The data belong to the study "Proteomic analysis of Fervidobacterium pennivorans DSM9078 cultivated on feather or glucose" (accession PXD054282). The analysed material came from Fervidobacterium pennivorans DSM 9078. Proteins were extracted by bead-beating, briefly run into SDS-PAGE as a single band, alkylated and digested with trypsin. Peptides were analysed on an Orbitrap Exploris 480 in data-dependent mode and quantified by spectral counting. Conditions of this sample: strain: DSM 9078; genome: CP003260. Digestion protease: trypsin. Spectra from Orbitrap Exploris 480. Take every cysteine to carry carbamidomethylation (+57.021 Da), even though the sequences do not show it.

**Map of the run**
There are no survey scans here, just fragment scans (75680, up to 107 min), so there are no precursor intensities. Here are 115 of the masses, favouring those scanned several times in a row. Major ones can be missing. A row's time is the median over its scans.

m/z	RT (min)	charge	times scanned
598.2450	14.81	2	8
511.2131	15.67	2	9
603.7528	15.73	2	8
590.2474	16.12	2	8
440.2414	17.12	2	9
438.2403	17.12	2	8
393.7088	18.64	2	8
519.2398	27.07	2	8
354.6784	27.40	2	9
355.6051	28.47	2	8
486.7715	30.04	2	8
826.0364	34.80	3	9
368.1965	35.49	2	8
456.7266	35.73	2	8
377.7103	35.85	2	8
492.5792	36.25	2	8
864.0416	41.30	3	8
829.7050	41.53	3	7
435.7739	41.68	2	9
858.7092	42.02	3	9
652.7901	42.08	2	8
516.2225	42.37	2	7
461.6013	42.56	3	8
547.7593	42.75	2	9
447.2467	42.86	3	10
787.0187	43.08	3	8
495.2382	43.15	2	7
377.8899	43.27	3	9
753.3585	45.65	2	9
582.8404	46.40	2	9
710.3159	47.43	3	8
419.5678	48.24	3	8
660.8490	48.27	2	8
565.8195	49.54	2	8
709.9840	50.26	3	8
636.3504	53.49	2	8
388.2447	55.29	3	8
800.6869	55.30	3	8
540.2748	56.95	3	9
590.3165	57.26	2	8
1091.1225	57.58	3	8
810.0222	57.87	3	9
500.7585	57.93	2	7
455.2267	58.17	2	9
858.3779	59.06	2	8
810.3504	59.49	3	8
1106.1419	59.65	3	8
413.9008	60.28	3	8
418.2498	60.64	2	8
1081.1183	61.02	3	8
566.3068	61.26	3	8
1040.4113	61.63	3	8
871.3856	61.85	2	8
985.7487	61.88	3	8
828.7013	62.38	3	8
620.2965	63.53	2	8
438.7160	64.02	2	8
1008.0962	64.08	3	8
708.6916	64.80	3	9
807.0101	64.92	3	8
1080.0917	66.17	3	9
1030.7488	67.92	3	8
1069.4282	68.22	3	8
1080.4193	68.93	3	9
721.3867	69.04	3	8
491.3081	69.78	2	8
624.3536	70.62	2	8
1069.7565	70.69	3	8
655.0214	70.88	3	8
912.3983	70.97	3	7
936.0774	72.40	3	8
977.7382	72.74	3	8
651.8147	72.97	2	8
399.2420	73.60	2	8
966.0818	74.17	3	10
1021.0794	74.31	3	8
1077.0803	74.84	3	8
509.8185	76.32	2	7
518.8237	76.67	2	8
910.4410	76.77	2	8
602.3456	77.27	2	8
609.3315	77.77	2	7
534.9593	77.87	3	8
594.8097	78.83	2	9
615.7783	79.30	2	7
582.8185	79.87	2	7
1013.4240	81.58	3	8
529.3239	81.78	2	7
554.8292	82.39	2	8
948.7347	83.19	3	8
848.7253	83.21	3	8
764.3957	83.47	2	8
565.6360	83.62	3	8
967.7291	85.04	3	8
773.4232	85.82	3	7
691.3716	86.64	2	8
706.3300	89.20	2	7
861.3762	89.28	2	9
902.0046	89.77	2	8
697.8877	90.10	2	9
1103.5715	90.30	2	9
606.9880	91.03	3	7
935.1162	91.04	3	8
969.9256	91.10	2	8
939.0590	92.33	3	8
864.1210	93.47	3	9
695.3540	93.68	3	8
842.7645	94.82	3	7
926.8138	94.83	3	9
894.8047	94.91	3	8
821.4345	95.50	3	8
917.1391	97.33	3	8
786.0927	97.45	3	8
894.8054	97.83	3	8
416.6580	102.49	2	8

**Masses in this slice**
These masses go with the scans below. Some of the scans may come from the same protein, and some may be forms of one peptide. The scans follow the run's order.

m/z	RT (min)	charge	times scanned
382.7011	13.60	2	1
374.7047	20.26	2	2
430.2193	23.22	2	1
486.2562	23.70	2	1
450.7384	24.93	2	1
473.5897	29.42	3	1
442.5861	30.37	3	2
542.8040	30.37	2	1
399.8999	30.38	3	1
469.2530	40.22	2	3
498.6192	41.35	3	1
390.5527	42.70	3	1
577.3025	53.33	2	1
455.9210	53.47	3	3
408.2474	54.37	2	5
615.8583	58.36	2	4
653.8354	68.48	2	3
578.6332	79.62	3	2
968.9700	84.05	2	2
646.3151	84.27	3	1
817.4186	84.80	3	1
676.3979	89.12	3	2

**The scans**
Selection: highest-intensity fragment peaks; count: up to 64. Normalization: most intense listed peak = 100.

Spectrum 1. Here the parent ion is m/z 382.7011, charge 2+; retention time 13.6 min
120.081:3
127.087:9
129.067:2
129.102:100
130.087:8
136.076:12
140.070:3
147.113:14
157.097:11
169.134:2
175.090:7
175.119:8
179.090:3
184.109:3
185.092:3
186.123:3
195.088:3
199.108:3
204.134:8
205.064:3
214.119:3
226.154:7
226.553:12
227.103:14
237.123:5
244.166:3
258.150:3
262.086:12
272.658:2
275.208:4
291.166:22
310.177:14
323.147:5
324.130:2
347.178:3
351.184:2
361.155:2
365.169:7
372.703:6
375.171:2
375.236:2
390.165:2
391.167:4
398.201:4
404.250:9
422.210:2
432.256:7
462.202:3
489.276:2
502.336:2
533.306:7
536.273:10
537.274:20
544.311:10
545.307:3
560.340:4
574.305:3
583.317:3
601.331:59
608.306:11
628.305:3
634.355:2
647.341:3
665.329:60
Best candidate: VGGM[Oxidation]ISGK
Confidence: 99%
From: Isoaspartyl dipeptidase (Ferpe_1634, H9UDV0)
Peak assignments: 129.102 a2 | 130.087 y1-17 | 147.113 y1 | 157.097 b2 | 186.123 a3 | 204.134 y2 | 205.064 internal-GM[Oxidation] | 214.119 b3 | 262.086 internal-GGM[Oxidation] | 291.166 y3 | 361.155 b4 | 375.171 internal-GGM[Oxidation]I | 404.250 y4 | 544.311 y6-64 | 601.331 y7-64 | 608.306 y6 | 665.329 y7

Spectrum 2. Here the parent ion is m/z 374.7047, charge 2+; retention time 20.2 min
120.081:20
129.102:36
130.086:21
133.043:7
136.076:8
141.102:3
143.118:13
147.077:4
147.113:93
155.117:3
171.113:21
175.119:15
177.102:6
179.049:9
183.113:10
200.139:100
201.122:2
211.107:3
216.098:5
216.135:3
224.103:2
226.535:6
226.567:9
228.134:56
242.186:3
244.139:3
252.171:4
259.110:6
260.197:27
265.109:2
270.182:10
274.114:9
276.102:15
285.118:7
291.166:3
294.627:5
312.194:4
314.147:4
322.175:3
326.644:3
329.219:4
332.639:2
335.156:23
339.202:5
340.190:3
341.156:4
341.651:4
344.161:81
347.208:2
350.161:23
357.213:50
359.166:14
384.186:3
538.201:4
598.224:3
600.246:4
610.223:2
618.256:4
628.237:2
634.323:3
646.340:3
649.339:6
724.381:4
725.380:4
Relative to scan 1, the neutral mass is about 15.99 Da lighter. Recurring here: that scan's y1 and y3. Moved by the same mass: scan 1's y7 to 649.339.
Best candidate: VGGMISGK
Confidence: 80%
From: Isoaspartyl dipeptidase (Ferpe_1634, H9UDV0), if the peptide is right
Peak assignments: 129.102 a2 | 130.086 y1-17 | 147.113 y1 | 291.166 y3 | 649.339 y7

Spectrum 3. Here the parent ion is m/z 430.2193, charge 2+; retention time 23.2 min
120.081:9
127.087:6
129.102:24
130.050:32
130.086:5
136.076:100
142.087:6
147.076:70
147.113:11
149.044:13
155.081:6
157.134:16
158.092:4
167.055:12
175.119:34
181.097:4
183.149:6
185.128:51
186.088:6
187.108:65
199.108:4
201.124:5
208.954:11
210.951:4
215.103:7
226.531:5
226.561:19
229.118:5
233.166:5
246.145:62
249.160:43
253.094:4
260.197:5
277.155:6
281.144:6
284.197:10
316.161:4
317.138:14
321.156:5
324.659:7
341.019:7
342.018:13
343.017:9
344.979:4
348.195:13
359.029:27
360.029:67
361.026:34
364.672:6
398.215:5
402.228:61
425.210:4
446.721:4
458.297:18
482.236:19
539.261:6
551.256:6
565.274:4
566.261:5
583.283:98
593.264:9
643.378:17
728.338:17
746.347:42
Best candidate: IYTGSYR
Confidence: 99%
From: Isoaspartyl dipeptidase (Ferpe_1634, H9UDV0)
Peak assignments: 136.076 imm(Y) | 158.092 y1-17 | 175.119 y1 | 249.160 a2 | 277.155 b2 | 321.156 y2-17 | 364.672 y6-18^2 | 425.210 y3 | 482.236 y4 | 565.274 y5-18 | 566.261 y5-17 | 583.283 y5 | 728.338 y6-18 | 746.347 y6

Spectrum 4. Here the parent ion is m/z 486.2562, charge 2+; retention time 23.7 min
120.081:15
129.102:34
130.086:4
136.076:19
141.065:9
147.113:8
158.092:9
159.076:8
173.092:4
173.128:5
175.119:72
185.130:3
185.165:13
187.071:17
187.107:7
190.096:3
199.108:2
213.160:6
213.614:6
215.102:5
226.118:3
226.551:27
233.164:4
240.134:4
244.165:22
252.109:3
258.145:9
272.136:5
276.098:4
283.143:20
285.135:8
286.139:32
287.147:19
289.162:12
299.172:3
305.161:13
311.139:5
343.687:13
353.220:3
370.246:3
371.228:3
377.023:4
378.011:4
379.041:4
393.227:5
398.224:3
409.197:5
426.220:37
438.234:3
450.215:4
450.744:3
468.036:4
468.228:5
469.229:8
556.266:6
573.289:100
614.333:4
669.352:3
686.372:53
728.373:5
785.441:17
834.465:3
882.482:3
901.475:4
Best candidate: ADVIFHNR
Confidence: 99%
From: Isoaspartyl dipeptidase (Ferpe_1634, H9UDV0)
Peak assignments: 120.081 imm(F) | 158.092 y1-17 | 159.076 a2 | 175.119 y1 | 185.165 internal-VI-28 | 187.071 b2 | 187.107 internal-DV-28 | 213.160 internal-VI | 215.102 internal-DV | 252.109 internal-HN | 258.145 a3 | 272.136 y2-17 | 285.135 internal-FH | 286.139 b3 | 287.147 y4^2 | 289.162 y2 | 343.687 y5^2 | 393.227 y6^2 | 409.197 y3-17 | 426.220 y3 | 556.266 y4-17 | 573.289 y4 | 669.352 y5-17 | 686.372 y5 | 785.441 y6

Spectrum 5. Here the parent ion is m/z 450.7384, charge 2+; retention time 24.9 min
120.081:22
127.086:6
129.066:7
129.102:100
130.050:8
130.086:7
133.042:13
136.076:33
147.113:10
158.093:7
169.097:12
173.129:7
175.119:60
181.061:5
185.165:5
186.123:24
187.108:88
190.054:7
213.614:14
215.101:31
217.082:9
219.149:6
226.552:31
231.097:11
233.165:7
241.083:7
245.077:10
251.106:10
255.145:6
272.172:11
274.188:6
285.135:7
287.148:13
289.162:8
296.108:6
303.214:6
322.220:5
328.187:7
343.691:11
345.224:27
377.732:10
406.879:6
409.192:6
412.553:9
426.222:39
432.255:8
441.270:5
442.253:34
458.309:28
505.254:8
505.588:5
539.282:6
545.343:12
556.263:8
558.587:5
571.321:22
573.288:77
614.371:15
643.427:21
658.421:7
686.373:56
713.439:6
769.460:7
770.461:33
Relative to scan 4, this peptide measures about 71.04 Da lighter. Shared peaks include that scan's y1, y2, y3, y4, y4^2, y5 and y5^2. Moved by the same mass: that scan's b3 to 215.101 (b2 here).
Best candidate: DVIFHNR
Confidence: 98%
From: Isoaspartyl dipeptidase (Ferpe_1634, H9UDV0)
Peak assignments: 120.081 imm(F) | 158.093 y1-17 | 175.119 y1 | 187.108 a2 | 215.101 b2 | 287.148 y4^2 | 289.162 y2 | 328.187 b3 | 343.691 y5^2 | 409.192 y3-17 | 426.222 y3 | 556.263 y4-17 | 573.288 y4 | 686.373 y5

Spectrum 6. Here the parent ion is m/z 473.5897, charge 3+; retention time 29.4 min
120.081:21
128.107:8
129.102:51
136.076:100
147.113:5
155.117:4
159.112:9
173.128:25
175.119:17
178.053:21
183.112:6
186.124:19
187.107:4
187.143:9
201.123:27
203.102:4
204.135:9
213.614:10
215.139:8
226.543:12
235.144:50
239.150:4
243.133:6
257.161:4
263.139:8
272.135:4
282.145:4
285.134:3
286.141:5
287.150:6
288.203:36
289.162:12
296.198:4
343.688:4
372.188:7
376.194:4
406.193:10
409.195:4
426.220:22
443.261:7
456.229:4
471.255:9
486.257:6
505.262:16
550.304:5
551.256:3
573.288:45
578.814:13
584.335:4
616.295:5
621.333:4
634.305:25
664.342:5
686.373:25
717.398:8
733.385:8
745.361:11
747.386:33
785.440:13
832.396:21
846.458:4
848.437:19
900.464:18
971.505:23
Compared with scan 4, this peptide measures about 447.25 Da heavier. Recurring here: that scan's y1, y2, y3, y4, y4^2, y5, y5^2 and y6. Shifted by that mass: scan 4's b3 to 733.385 (b7 here).
Best candidate: YVGKADVIFHNR
Confidence: 99%
From: Isoaspartyl dipeptidase (Ferpe_1634, H9UDV0)
Peak assignments: 120.081 imm(F) | 136.076 imm(Y) | 175.119 y1 | 186.124 internal-GK | 213.614 y3^2 | 235.144 a2 | 257.161 internal-GKA | 263.139 b2 | 272.135 y2-17 | 285.134 internal-FH | 286.141 internal-ADV | 287.150 y4^2 | 289.162 y2 | 343.688 y5^2 | 372.188 internal-GKAD | 409.195 y3-17 | 426.220 y3 | 486.257 y8^2 | 550.304 y9^2 | 573.288 y4 | 578.814 y10^2 | 686.373 y5 | 733.385 b7 | 785.440 y6 | 900.464 y7 | 971.505 y8

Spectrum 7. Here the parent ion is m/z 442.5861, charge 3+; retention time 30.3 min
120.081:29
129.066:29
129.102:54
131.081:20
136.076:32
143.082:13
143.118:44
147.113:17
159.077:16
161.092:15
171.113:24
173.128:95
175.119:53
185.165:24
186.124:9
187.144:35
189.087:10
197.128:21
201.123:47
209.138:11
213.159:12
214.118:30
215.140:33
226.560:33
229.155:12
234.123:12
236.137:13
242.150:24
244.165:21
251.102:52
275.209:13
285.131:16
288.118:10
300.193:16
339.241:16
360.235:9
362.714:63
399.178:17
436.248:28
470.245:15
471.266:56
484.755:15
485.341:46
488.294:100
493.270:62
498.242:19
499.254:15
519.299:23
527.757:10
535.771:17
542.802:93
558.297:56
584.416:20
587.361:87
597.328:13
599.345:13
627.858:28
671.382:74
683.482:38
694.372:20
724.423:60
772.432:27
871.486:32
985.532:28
Best candidate: AGIVNFHVGAGKR
Confidence: 99%
From: Isoaspartyl dipeptidase (Ferpe_1634, H9UDV0)
Peak assignments: 120.081 imm(F) | 129.066 b2 | 143.118 internal-GI-28 | 171.113 internal-GI | 175.119 y1 | 185.165 internal-IV-28 | 186.124 internal-GK | 213.159 internal-IV | 214.118 internal-VN | 236.137 y5-17^2 | 242.150 b3 | 360.235 y3 | 362.714 y7^2 | 399.178 internal-NFH | 436.248 y8^2 | 471.266 y5-17 | 484.755 y9-17^2 | 488.294 y5 | 493.270 y9^2 | 498.242 internal-VNFH | 542.802 y10^2 | 587.361 y6 | 599.345 y11^2 | 627.858 y12^2 | 724.423 y7 | 871.486 y8 | 985.532 y9

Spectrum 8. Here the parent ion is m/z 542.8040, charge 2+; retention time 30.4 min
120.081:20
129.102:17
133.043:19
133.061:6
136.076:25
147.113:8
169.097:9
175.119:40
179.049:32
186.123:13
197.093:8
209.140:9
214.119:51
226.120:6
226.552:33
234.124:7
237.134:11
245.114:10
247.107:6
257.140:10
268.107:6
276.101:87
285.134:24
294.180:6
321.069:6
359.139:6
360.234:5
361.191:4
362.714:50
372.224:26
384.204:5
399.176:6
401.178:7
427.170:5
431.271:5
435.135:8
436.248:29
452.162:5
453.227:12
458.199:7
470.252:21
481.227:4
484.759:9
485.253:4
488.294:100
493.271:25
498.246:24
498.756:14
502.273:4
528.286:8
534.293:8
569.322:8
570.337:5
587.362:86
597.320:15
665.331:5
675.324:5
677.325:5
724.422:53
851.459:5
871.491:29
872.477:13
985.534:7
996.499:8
Relative to scan 7, the neutral mass is about 241.14 Da lighter. Recurring here: scan 7's y5, y6, y7, y7^2, y8, y8^2, y9 and y9^2.
Best candidate: VNFHVGAGKR
Confidence: 99%
From: Isoaspartyl dipeptidase (Ferpe_1634, H9UDV0)
Peak assignments: 120.081 imm(F) | 175.119 y1 | 186.123 a2 | 197.093 b2-17 | 209.140 internal-HV-28 | 214.119 b2 | 237.134 internal-HV | 257.140 internal-FH-28 | 285.134 internal-FH | 360.234 y3 | 361.191 b3 | 362.714 y7^2 | 384.204 internal-FHV | 399.176 internal-NFH | 431.271 y4 | 436.248 y8^2 | 470.252 a4 | 484.759 y9-17^2 | 488.294 y5 | 493.271 y9^2 | 498.246 b4 | 534.293 parent-17^2 | 569.322 a5 | 570.337 y6-17 | 587.362 y6 | 597.320 b5 | 724.422 y7 | 871.491 y8 | 985.534 y9

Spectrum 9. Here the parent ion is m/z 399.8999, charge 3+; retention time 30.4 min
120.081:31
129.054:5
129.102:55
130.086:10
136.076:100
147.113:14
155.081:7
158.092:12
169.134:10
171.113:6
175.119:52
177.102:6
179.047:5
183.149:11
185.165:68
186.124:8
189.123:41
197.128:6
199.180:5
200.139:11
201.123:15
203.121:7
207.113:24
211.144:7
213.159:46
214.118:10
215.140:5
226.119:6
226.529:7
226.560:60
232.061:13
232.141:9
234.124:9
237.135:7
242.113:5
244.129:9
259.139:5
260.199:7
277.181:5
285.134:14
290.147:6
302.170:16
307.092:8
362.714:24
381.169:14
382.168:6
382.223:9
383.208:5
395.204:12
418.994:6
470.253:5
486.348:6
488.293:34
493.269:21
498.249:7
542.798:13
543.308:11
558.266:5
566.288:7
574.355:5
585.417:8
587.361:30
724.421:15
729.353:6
Against scan 8, this peptide measures about 113.08 Da heavier. Recurring here: scan 8's y1, y5, y6, y7, y7^2 and y9^2.
Best candidate: IVNFHVGAGKR
Confidence: 99%
From: Isoaspartyl dipeptidase (Ferpe_1634, H9UDV0)
Peak assignments: 120.081 imm(F) | 158.092 y1-17 | 175.119 y1 | 185.165 a2 | 213.159 b2 | 362.714 y7^2 | 488.293 y5 | 493.269 y9^2 | 542.798 y10^2 | 587.361 y6 | 724.421 y7

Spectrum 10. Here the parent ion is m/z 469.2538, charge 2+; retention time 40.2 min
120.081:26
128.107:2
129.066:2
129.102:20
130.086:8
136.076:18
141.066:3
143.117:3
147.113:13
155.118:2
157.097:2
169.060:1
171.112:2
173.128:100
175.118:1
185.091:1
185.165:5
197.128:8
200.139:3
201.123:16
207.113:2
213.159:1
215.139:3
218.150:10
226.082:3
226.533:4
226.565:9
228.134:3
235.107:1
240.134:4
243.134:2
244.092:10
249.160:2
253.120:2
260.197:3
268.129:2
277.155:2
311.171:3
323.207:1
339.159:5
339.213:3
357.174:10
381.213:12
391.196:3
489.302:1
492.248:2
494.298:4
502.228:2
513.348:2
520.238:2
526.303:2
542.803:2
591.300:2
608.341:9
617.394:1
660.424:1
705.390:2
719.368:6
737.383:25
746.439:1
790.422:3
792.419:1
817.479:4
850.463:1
Best candidate: SLENLYAK
Confidence: 99%
From: Isoaspartyl dipeptidase (Ferpe_1634, H9UDV0)
Peak assignments: 129.102 y1-18 | 130.086 y1-17 | 136.076 imm(Y) | 147.113 y1 | 173.128 a2 | 200.139 y2-18 | 201.123 b2 | 207.113 internal-YA-28 | 215.139 internal-LE-28 | 218.150 y2 | 226.082 internal-EN-18 | 228.134 internal-NL | 235.107 internal-YA | 243.134 internal-LE | 244.092 internal-EN | 249.160 internal-LY-28 | 277.155 internal-LY | 357.174 internal-LEN | 381.213 y3 | 391.196 internal-NLY | 494.298 y4 | 520.238 internal-ENLY | 608.341 y5 | 719.368 y6-18 | 737.383 y6 | 850.463 y7

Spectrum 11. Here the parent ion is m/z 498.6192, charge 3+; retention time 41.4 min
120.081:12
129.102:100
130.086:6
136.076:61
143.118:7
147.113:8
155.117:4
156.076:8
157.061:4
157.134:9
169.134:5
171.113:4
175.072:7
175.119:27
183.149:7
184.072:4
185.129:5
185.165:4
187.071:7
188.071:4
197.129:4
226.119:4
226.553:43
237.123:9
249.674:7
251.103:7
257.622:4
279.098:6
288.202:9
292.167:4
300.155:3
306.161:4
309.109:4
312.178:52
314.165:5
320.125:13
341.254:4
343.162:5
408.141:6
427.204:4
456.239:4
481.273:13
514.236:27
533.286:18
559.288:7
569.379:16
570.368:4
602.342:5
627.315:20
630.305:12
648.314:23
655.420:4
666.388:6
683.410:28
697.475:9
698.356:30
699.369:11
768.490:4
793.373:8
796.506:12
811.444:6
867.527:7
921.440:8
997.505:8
Best candidate: KVIGVGEIAISDHR
Confidence: 99%
From: Isoaspartyl dipeptidase (Ferpe_1634, H9UDV0)
Peak assignments: 175.119 y1 | 257.622 y4^2 | 300.155 internal-GEI | 312.178 y2 | 314.165 y5^2 | 341.254 b3 | 343.162 internal-GVGE | 427.204 y3 | 514.236 y4 | 627.315 y5 | 666.388 b7-17 | 683.410 b7 | 698.356 y6 | 796.506 b8 | 811.444 y7 | 867.527 b9 | 997.505 y9

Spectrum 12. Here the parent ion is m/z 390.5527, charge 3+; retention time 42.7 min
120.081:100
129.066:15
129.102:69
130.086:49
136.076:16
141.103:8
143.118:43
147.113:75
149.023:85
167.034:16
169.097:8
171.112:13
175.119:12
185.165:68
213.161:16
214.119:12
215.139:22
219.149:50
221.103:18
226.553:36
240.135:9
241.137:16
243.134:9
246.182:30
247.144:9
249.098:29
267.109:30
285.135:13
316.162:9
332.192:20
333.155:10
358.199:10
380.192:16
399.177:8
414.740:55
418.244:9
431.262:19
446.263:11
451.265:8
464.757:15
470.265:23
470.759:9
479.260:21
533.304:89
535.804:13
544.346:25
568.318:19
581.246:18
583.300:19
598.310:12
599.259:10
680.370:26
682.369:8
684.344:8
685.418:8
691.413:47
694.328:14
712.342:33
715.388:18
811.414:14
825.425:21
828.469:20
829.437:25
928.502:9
Relative to scan 7, this peptide measures about 156.10 Da lighter. Recurring here: scan 7's b2. Moved by the same mass, divided by the ion's charge: scan 7's y5 to 332.192 (y4 here), y6 to 431.262 (y5 here), y7 to 568.318 (y6 here), y8 to 715.388 (y7 here), y8^2 to 358.199 (y7^2 here).
Best candidate: AGIVNFHVGAGK
Confidence: 99%
From: Isoaspartyl dipeptidase (Ferpe_1634, H9UDV0)
Peak assignments: 120.081 imm(F) | 129.066 b2 | 129.102 y1-18 | 130.086 y1-17 | 147.113 y1 | 332.192 y4 | 358.199 y7^2 | 399.177 internal-NFH | 431.262 y5 | 464.757 y9^2 | 568.318 y6 | 715.388 y7 | 829.437 y8 | 928.502 y9
Probably co-isolated: VIEHFANIVK/3 at m/z 390.56, with 213.161 b2 | 246.182 y2 | 479.260 b4 | 544.346 y5 | 691.413 y6 | 811.414 b7 | 828.469 y7

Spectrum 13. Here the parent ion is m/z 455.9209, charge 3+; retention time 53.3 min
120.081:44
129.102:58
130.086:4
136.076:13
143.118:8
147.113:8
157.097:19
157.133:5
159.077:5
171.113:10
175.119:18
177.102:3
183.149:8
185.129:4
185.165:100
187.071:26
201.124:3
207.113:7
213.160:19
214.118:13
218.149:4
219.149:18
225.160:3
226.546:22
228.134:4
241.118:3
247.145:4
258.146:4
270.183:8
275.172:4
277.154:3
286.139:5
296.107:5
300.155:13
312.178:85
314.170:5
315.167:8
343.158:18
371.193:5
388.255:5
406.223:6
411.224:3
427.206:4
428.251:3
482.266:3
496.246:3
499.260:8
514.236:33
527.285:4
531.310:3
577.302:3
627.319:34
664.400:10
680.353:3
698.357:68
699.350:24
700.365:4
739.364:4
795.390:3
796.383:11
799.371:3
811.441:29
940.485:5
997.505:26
Against scan 11, the neutral mass is about 128.09 Da lighter. The peaks in common include scan 11's y1, y2, y3, y4, y5, y6, y7 and y9. Shifted by that mass: scan 11's b3 to 213.160 (b2 here).
Best candidate: VIGVGEIAISDHR
Confidence: 99%
From: Isoaspartyl dipeptidase (Ferpe_1634, H9UDV0)
Peak assignments: 129.102 internal-GV-28 | 143.118 internal-IG-28 | 157.097 internal-GV | 157.133 internal-IA-28 | 159.077 internal-GE-28 | 171.113 internal-IG | 175.119 y1 | 185.129 internal-IA | 185.165 a2 | 187.071 internal-GE | 201.124 internal-IS | 213.160 b2 | 214.118 internal-GVG | 270.183 b3 | 286.139 internal-VGE | 300.155 internal-GEI | 312.178 y2 | 314.170 internal-EIA | 343.158 internal-GVGE | 371.193 internal-GEIA | 406.223 y7^2 | 427.206 y3 | 499.260 y9^2 | 514.236 y4 | 577.302 y11^2 | 627.319 y5 | 680.353 y6-18 | 698.357 y6 | 811.441 y7 | 940.485 y8 | 997.505 y9

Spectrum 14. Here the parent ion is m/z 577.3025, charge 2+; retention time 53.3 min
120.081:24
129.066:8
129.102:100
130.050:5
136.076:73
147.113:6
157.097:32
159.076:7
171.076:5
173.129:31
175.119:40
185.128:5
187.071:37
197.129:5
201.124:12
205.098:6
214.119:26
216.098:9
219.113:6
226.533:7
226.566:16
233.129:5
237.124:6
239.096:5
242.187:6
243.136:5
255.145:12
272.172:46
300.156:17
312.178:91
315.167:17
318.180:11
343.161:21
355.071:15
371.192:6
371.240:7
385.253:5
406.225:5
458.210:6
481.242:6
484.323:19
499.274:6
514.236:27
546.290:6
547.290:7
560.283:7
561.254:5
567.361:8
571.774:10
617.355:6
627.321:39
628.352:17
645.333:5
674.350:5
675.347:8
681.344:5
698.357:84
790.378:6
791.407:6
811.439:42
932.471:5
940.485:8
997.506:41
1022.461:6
Compared with scan 13, this peptide measures about 212.15 Da lighter. The peaks in common include scan 13's y2, y4, y5, y6, y7, y7^2, y8 and y9.
Best candidate: GVGEIAISDHR
Confidence: 99%
From: Isoaspartyl dipeptidase (Ferpe_1634, H9UDV0)
Peak assignments: 129.102 a2 | 157.097 b2 | 159.076 internal-GE-28 | 173.129 internal-IS-28 | 175.119 y1 | 185.128 internal-IA | 187.071 internal-GE | 201.124 internal-IS | 214.119 b3 | 243.136 internal-EI | 300.156 internal-GEI | 312.178 y2 | 315.167 a4 | 343.161 b4 | 371.192 internal-GEIA | 406.225 y7^2 | 481.242 b10-18^2 | 514.236 y4 | 627.321 y5 | 698.357 y6 | 811.439 y7 | 940.485 y8 | 997.506 y9

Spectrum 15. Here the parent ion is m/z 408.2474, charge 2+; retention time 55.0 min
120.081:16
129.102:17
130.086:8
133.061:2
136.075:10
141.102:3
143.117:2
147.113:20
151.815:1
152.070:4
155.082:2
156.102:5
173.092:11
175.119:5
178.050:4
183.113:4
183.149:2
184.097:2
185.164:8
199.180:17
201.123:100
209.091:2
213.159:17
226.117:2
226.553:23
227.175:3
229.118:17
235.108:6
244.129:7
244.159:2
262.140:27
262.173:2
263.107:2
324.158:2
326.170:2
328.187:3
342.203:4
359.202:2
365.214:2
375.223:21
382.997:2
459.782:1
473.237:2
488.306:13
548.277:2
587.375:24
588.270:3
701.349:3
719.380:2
Best candidate: DIVLIDK
Confidence: 75%
From: Isoaspartyl dipeptidase (Ferpe_1634, H9UDV0), if the peptide is right
Peak assignments: 129.102 y1-18 | 130.086 y1-17 | 147.113 y1 | 185.164 internal-IV-28 | 199.180 internal-LI-28 | 201.123 a2 | 213.159 internal-IV | 227.175 internal-LI | 229.118 b2 | 244.129 y2-18 | 262.140 y2 | 328.187 b3 | 342.203 internal-LID | 375.223 y3 | 488.306 y4 | 587.375 y5

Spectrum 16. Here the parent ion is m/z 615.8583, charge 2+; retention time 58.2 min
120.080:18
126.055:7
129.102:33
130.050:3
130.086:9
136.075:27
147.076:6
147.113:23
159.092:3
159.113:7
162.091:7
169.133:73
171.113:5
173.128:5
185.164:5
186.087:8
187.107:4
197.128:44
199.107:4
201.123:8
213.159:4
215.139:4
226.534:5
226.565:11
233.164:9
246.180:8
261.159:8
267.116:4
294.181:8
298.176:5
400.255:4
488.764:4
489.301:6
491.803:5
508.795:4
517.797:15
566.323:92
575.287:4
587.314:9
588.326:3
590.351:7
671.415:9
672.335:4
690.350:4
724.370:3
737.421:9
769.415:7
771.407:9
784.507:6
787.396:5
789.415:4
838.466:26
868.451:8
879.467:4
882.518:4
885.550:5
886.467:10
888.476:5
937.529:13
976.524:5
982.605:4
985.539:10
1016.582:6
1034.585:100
Best candidate: VPPVTFTGSVVK
Confidence: 99%
From: Isoaspartyl dipeptidase (Ferpe_1634, H9UDV0)
Peak assignments: 120.080 imm(F) | 129.102 y1-18 | 130.086 y1-17 | 147.113 y1 | 159.113 internal-SV-28 | 169.133 a2 | 173.128 internal-VT-28 | 187.107 internal-SV | 197.128 b2 | 201.123 internal-VT | 246.180 y2 | 294.181 b3 | 298.176 internal-PVT | 489.301 y5 | 508.795 y10-18^2 | 517.797 y10^2 | 566.323 y11^2 | 590.351 y6 | 737.421 y7 | 838.466 y8 | 868.451 b9-18 | 886.467 b9 | 937.529 y9 | 985.539 b10 | 1016.582 y10-18 | 1034.585 y10
Probably co-isolated: YSPTIAQVVVR/2 at m/z 616.85, with 671.415 y6 | 784.507 y7 | 885.550 y8 | 982.605 y9

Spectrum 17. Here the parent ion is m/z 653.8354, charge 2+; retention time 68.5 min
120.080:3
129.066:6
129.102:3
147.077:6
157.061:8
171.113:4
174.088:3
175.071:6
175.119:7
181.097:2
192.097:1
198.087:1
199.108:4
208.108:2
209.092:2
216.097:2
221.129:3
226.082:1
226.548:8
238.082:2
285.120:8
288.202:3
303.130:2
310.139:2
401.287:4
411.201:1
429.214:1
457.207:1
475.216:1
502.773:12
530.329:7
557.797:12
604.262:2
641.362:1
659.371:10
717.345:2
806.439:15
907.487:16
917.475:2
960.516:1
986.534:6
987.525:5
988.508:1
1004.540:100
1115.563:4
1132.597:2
Best candidate: SSQPTFEEILR
Confidence: 99%
From: Isoaspartyl dipeptidase (Ferpe_1634, H9UDV0)
Peak assignments: 120.080 imm(F) | 147.077 a2 | 157.061 b2-18 | 171.113 internal-PT-28 | 175.071 b2 | 175.119 y1 | 181.097 internal-PT-18 | 198.087 internal-SQ-18 | 199.108 internal-PT | 216.097 internal-SQ | 285.120 b3-18 | 288.202 y2 | 303.130 b3 | 401.287 y3 | 475.216 internal-PTFE | 502.773 y8^2 | 530.329 y4 | 557.797 y9-18^2 | 604.262 internal-PTFEE | 641.362 y5-18 | 659.371 y5 | 717.345 internal-PTFEEI | 806.439 y6 | 907.487 y7 | 986.534 y8-18 | 1004.540 y8 | 1115.563 y9-17 | 1132.597 y9

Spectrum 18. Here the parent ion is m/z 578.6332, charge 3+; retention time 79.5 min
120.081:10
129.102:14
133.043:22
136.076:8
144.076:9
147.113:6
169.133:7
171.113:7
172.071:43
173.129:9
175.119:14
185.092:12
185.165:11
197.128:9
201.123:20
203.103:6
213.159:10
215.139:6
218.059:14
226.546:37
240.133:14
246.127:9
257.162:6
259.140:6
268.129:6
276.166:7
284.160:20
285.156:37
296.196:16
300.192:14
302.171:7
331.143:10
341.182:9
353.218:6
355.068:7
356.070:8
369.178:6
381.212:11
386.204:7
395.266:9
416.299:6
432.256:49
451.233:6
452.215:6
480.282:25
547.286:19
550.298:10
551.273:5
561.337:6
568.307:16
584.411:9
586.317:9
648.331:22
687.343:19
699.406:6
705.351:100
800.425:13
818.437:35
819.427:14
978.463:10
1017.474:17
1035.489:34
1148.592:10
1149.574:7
Best candidate: NGITTVIGCLGTDGVTR
Confidence: 99%
From: Isoaspartyl dipeptidase (Ferpe_1634, H9UDV0)
Peak assignments: 133.043 imm(C(cam)) | 144.076 a2 | 171.113 internal-GI | 172.071 b2 | 173.129 internal-TV-28 | 175.119 y1 | 185.092 internal-TT-18 | 185.165 internal-VI-28 | 197.128 internal-IT-18 | 201.123 internal-TV | 203.103 internal-TT | 213.159 internal-VI | 215.139 internal-IT | 218.059 internal-GC | 257.162 a3 | 259.140 y2-17 | 268.129 b3-17 | 276.166 y2 | 284.160 internal-TTV-18 | 285.156 b3 | 302.171 internal-TTV | 331.143 internal-IGC | 369.178 b4-17 | 386.204 b4 | 432.256 y4 | 547.286 y5 | 568.307 b6-18 | 586.317 b6 | 648.331 y6 | 687.343 y7-18 | 699.406 b7 | 705.351 y7 | 800.425 y8-18 | 818.437 y8 | 978.463 y9 | 1017.474 y10-18 | 1035.489 y10

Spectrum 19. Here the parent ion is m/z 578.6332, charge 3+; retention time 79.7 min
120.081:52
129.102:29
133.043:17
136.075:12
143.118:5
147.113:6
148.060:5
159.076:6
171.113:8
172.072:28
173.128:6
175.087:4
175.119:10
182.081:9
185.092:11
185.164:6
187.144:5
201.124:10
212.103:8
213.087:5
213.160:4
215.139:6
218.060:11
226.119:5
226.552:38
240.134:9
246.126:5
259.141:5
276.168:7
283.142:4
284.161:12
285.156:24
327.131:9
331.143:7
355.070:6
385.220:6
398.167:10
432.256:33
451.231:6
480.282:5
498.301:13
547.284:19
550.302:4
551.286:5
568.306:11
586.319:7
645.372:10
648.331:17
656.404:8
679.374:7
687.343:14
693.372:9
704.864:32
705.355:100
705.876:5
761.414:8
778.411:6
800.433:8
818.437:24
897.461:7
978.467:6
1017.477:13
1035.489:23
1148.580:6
The same precursor as scan 18 and at about the same time. Recurring here: that scan's y2, y4, y5, y6, y7, y8, y9 and y10.
Best candidate: NGITTVIGCLGTDGVTR
Confidence: 99%
From: Isoaspartyl dipeptidase (Ferpe_1634, H9UDV0)
Peak assignments: 133.043 imm(C(cam)) | 143.118 internal-GI-28 | 159.076 internal-GT | 171.113 internal-GI | 172.072 b2 | 173.128 internal-TV-28 | 175.119 y1 | 185.164 internal-VI-28 | 187.144 internal-IT-28 | 201.124 internal-TV | 213.160 internal-VI | 215.139 internal-IT | 218.060 internal-GC | 259.141 y2-17 | 276.168 y2 | 285.156 b3 | 331.143 internal-IGC | 432.256 y4 | 547.284 y5 | 568.306 b6-18 | 586.319 b6 | 648.331 y6 | 687.343 y7-18 | 705.355 y7 | 800.433 y8-18 | 818.437 y8 | 978.467 y9 | 1017.477 y10-18 | 1035.489 y10 | 1148.580 y11

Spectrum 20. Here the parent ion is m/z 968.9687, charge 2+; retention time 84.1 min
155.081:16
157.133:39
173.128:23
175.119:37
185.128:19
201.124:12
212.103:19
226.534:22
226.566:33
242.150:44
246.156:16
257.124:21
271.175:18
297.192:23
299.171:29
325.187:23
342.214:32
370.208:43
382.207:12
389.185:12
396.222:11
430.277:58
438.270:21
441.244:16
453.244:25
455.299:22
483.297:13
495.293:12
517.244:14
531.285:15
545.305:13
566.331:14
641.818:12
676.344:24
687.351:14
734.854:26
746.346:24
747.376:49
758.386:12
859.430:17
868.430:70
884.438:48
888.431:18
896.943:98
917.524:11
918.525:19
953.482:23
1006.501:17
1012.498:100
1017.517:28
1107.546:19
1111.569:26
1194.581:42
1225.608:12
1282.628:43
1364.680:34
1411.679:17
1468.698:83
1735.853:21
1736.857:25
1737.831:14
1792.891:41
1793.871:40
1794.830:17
Best candidate: SLENEGLSTFIYTGSYR
Confidence: 99%
From: Isoaspartyl dipeptidase (Ferpe_1634, H9UDV0)
Peak assignments: 173.128 a2 | 175.119 y1 | 201.124 b2 | 746.346 y6 | 747.376 y13^2 | 859.430 y7 | 1006.501 y8 | 1107.546 y9 | 1194.581 y10 | 1364.680 y12
Probably co-isolated: AIGAGLAM[Oxidation]GIGAIGPGIGEGNVGAHAMDAIAR/3 at m/z 968.83, with 185.128 b2 | 242.150 b3 | 246.156 y2 | 370.208 b5 | 430.277 y4 | 545.305 y5 | 676.344 y6 | 758.386 b9 | 884.438 y8 | 1012.498 y10 | 1111.569 y11 | 1225.608 y12 | 1282.628 y13 | 1411.679 y14 | 1468.698 y15 | 1735.853 y18

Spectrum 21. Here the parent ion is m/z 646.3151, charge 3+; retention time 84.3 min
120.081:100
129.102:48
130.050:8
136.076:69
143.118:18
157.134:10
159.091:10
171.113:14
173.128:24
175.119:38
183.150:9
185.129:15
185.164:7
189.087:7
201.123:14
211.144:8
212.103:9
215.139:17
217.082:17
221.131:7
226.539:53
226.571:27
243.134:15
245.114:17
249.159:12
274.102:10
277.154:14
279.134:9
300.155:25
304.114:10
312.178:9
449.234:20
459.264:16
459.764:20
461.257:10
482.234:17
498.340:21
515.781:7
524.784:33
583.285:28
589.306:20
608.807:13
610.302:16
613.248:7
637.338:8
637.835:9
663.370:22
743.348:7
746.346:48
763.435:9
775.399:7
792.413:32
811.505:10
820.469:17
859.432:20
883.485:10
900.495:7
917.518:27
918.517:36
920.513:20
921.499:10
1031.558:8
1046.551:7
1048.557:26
The same neutral mass as scan 20, in a different charge state and at about the same time. Recurring here: scan 20's b2, y1, y6 and y7.
Best candidate: SLENEGLSTFIYTGSYR
Confidence: 90%
From: Isoaspartyl dipeptidase (Ferpe_1634, H9UDV0)
Peak assignments: 120.081 imm(F) | 136.076 imm(Y) | 173.128 a2 | 175.119 y1 | 201.123 b2 | 300.155 internal-EGL | 482.234 y4 | 583.285 y5 | 613.248 b6-17 | 743.348 b7 | 746.346 y6 | 859.432 y7

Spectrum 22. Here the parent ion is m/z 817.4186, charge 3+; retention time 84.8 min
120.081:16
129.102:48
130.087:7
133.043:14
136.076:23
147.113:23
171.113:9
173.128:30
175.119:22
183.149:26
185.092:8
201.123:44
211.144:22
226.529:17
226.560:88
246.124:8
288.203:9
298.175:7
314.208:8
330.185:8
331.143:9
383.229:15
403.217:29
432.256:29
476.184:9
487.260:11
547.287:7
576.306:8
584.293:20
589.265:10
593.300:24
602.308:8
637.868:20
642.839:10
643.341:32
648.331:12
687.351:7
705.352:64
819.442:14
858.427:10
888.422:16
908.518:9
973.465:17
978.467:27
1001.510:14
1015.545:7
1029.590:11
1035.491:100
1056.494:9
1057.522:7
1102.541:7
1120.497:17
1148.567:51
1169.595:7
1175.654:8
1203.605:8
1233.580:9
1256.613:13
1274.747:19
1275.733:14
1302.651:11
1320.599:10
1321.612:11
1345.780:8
Against scan 18, the neutral mass is about 716.36 Da heavier. Recurring here: scan 18's y1, y4, y5, y6, y7, y9 and y10. Moved by the same mass: scan 18's b2 to 888.422 (b8 here), b3 to 1001.510 (b9 here).
Best candidate: ISDCIKNGITTVIGCLGTDGVTR
Confidence: 99%
From: Isoaspartyl dipeptidase (Ferpe_1634, H9UDV0)
Peak assignments: 133.043 imm(C(cam)) | 171.113 internal-GI | 173.128 a2 | 175.119 y1 | 201.123 b2 | 331.143 internal-IGC | 432.256 y4 | 476.184 b4 | 547.287 y5 | 589.265 b5 | 593.300 b11-18^2 | 602.308 b11^2 | 642.839 b12-18^2 | 648.331 y6 | 705.352 y7 | 888.422 b8 | 978.467 y9 | 1001.510 b9 | 1035.491 y10 | 1148.567 y11 | 1203.605 b11
Probably co-isolated: SILSLM[Oxidation]DNTPEEIR/2 at m/z 817.41, with 288.203 y2 | 314.208 b3 | 643.341 y5 | 858.427 y7 | 973.465 y8 | 1120.497 y9 | 1233.580 y10

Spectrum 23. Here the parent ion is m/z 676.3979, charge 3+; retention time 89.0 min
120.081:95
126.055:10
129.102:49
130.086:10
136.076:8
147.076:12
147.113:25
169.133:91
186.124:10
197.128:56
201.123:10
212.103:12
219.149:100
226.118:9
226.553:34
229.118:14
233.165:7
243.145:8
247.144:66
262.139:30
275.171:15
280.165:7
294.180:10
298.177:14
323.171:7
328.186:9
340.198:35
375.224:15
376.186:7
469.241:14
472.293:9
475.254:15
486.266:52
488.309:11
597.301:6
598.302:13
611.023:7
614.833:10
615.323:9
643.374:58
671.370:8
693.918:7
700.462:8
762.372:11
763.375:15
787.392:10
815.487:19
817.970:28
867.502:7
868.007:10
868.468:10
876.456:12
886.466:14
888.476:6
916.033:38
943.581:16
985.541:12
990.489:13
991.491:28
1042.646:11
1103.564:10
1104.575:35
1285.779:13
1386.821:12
Compared with scan 16, the neutral mass is about 796.47 Da heavier. Shared peaks include scan 16's b2, b3, b9, b10 and y1. Shifted by that mass, divided by the ion's charge: scan 16's y2 to 1042.646 (y9 here), y5 to 1285.779 (y12 here), y6 to 1386.821 (y13 here), y10^2 to 916.033 (y17^2 here).
Best candidate: VPPVTFTGSVVKDIVLIDK
Confidence: 99%
From: Isoaspartyl dipeptidase (Ferpe_1634, H9UDV0)
Peak assignments: 120.081 imm(F) | 129.102 y1-18 | 130.086 y1-17 | 147.113 y1 | 169.133 a2 | 197.128 b2 | 201.123 internal-VT | 229.118 internal-DI | 262.139 y2 | 280.165 internal-PVT-18 | 294.180 b3 | 298.177 internal-PVT | 328.186 internal-DIV | 375.224 y3 | 472.293 y8^2 | 488.309 y4 | 611.023 y17^3 | 643.374 y18^3 | 693.918 y13^2 | 700.462 y6 | 815.487 y7 | 817.970 y15^2 | 867.502 y16^2 | 868.007 y16^2 iso1 | 886.466 b9 | 916.033 y17^2 | 943.581 y8 | 985.541 b10 | 1042.646 y9 | 1285.779 y12 | 1386.821 y13

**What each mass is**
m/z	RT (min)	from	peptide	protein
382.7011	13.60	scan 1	VGGM[Oxidation]ISGK	Isoaspartyl dipeptidase (H9UDV0)
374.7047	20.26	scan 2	VGGMISGK (uncertain)	Isoaspartyl dipeptidase (H9UDV0), if the peptide is right
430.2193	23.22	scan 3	IYTGSYR	Isoaspartyl dipeptidase (H9UDV0)
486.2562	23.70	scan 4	ADVIFHNR	Isoaspartyl dipeptidase (H9UDV0)
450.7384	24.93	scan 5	DVIFHNR	Isoaspartyl dipeptidase (H9UDV0)
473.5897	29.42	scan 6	YVGKADVIFHNR	Isoaspartyl dipeptidase (H9UDV0)
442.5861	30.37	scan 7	AGIVNFHVGAGKR	Isoaspartyl dipeptidase (H9UDV0)
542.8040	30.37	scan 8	VNFHVGAGKR	Isoaspartyl dipeptidase (H9UDV0)
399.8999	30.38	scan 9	IVNFHVGAGKR	Isoaspartyl dipeptidase (H9UDV0)
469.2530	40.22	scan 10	SLENLYAK	Isoaspartyl dipeptidase (H9UDV0)
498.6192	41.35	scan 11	KVIGVGEIAISDHR	Isoaspartyl dipeptidase (H9UDV0)
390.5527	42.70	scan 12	AGIVNFHVGAGK	Isoaspartyl dipeptidase (H9UDV0)
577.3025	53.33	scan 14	GVGEIAISDHR	Isoaspartyl dipeptidase (H9UDV0)
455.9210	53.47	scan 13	VIGVGEIAISDHR	Isoaspartyl dipeptidase (H9UDV0)
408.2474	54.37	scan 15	DIVLIDK (uncertain)	Isoaspartyl dipeptidase (H9UDV0), if the peptide is right
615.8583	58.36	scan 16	VPPVTFTGSVVK	Isoaspartyl dipeptidase (H9UDV0)
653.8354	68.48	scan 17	SSQPTFEEILR	Isoaspartyl dipeptidase (H9UDV0)
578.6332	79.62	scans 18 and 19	NGITTVIGCLGTDGVTR	Isoaspartyl dipeptidase (H9UDV0)
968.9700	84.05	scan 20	SLENEGLSTFIYTGSYR	Isoaspartyl dipeptidase (H9UDV0)
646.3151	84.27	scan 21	SLENEGLSTFIYTGSYR	Isoaspartyl dipeptidase (H9UDV0)
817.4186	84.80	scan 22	ISDCIKNGITTVIGCLGTDGVTR	Isoaspartyl dipeptidase (H9UDV0)
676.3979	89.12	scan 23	VPPVTFTGSVVKDIVLIDK	Isoaspartyl dipeptidase (H9UDV0)

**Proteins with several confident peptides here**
- Scans 1, 3, 4, 5, 6, 7, 8, 9, 10, 11, 12, 13, 14, 16, 17, 18, 19, 20, 21, 22 and 23: 19 peptides of Isoaspartyl dipeptidase (Ferpe_1634, H9UDV0). These scans cover residues 14-25, 81-111, 114-173 and 180-200 of its 386 residues. Scans 2 and 15 may belong here too.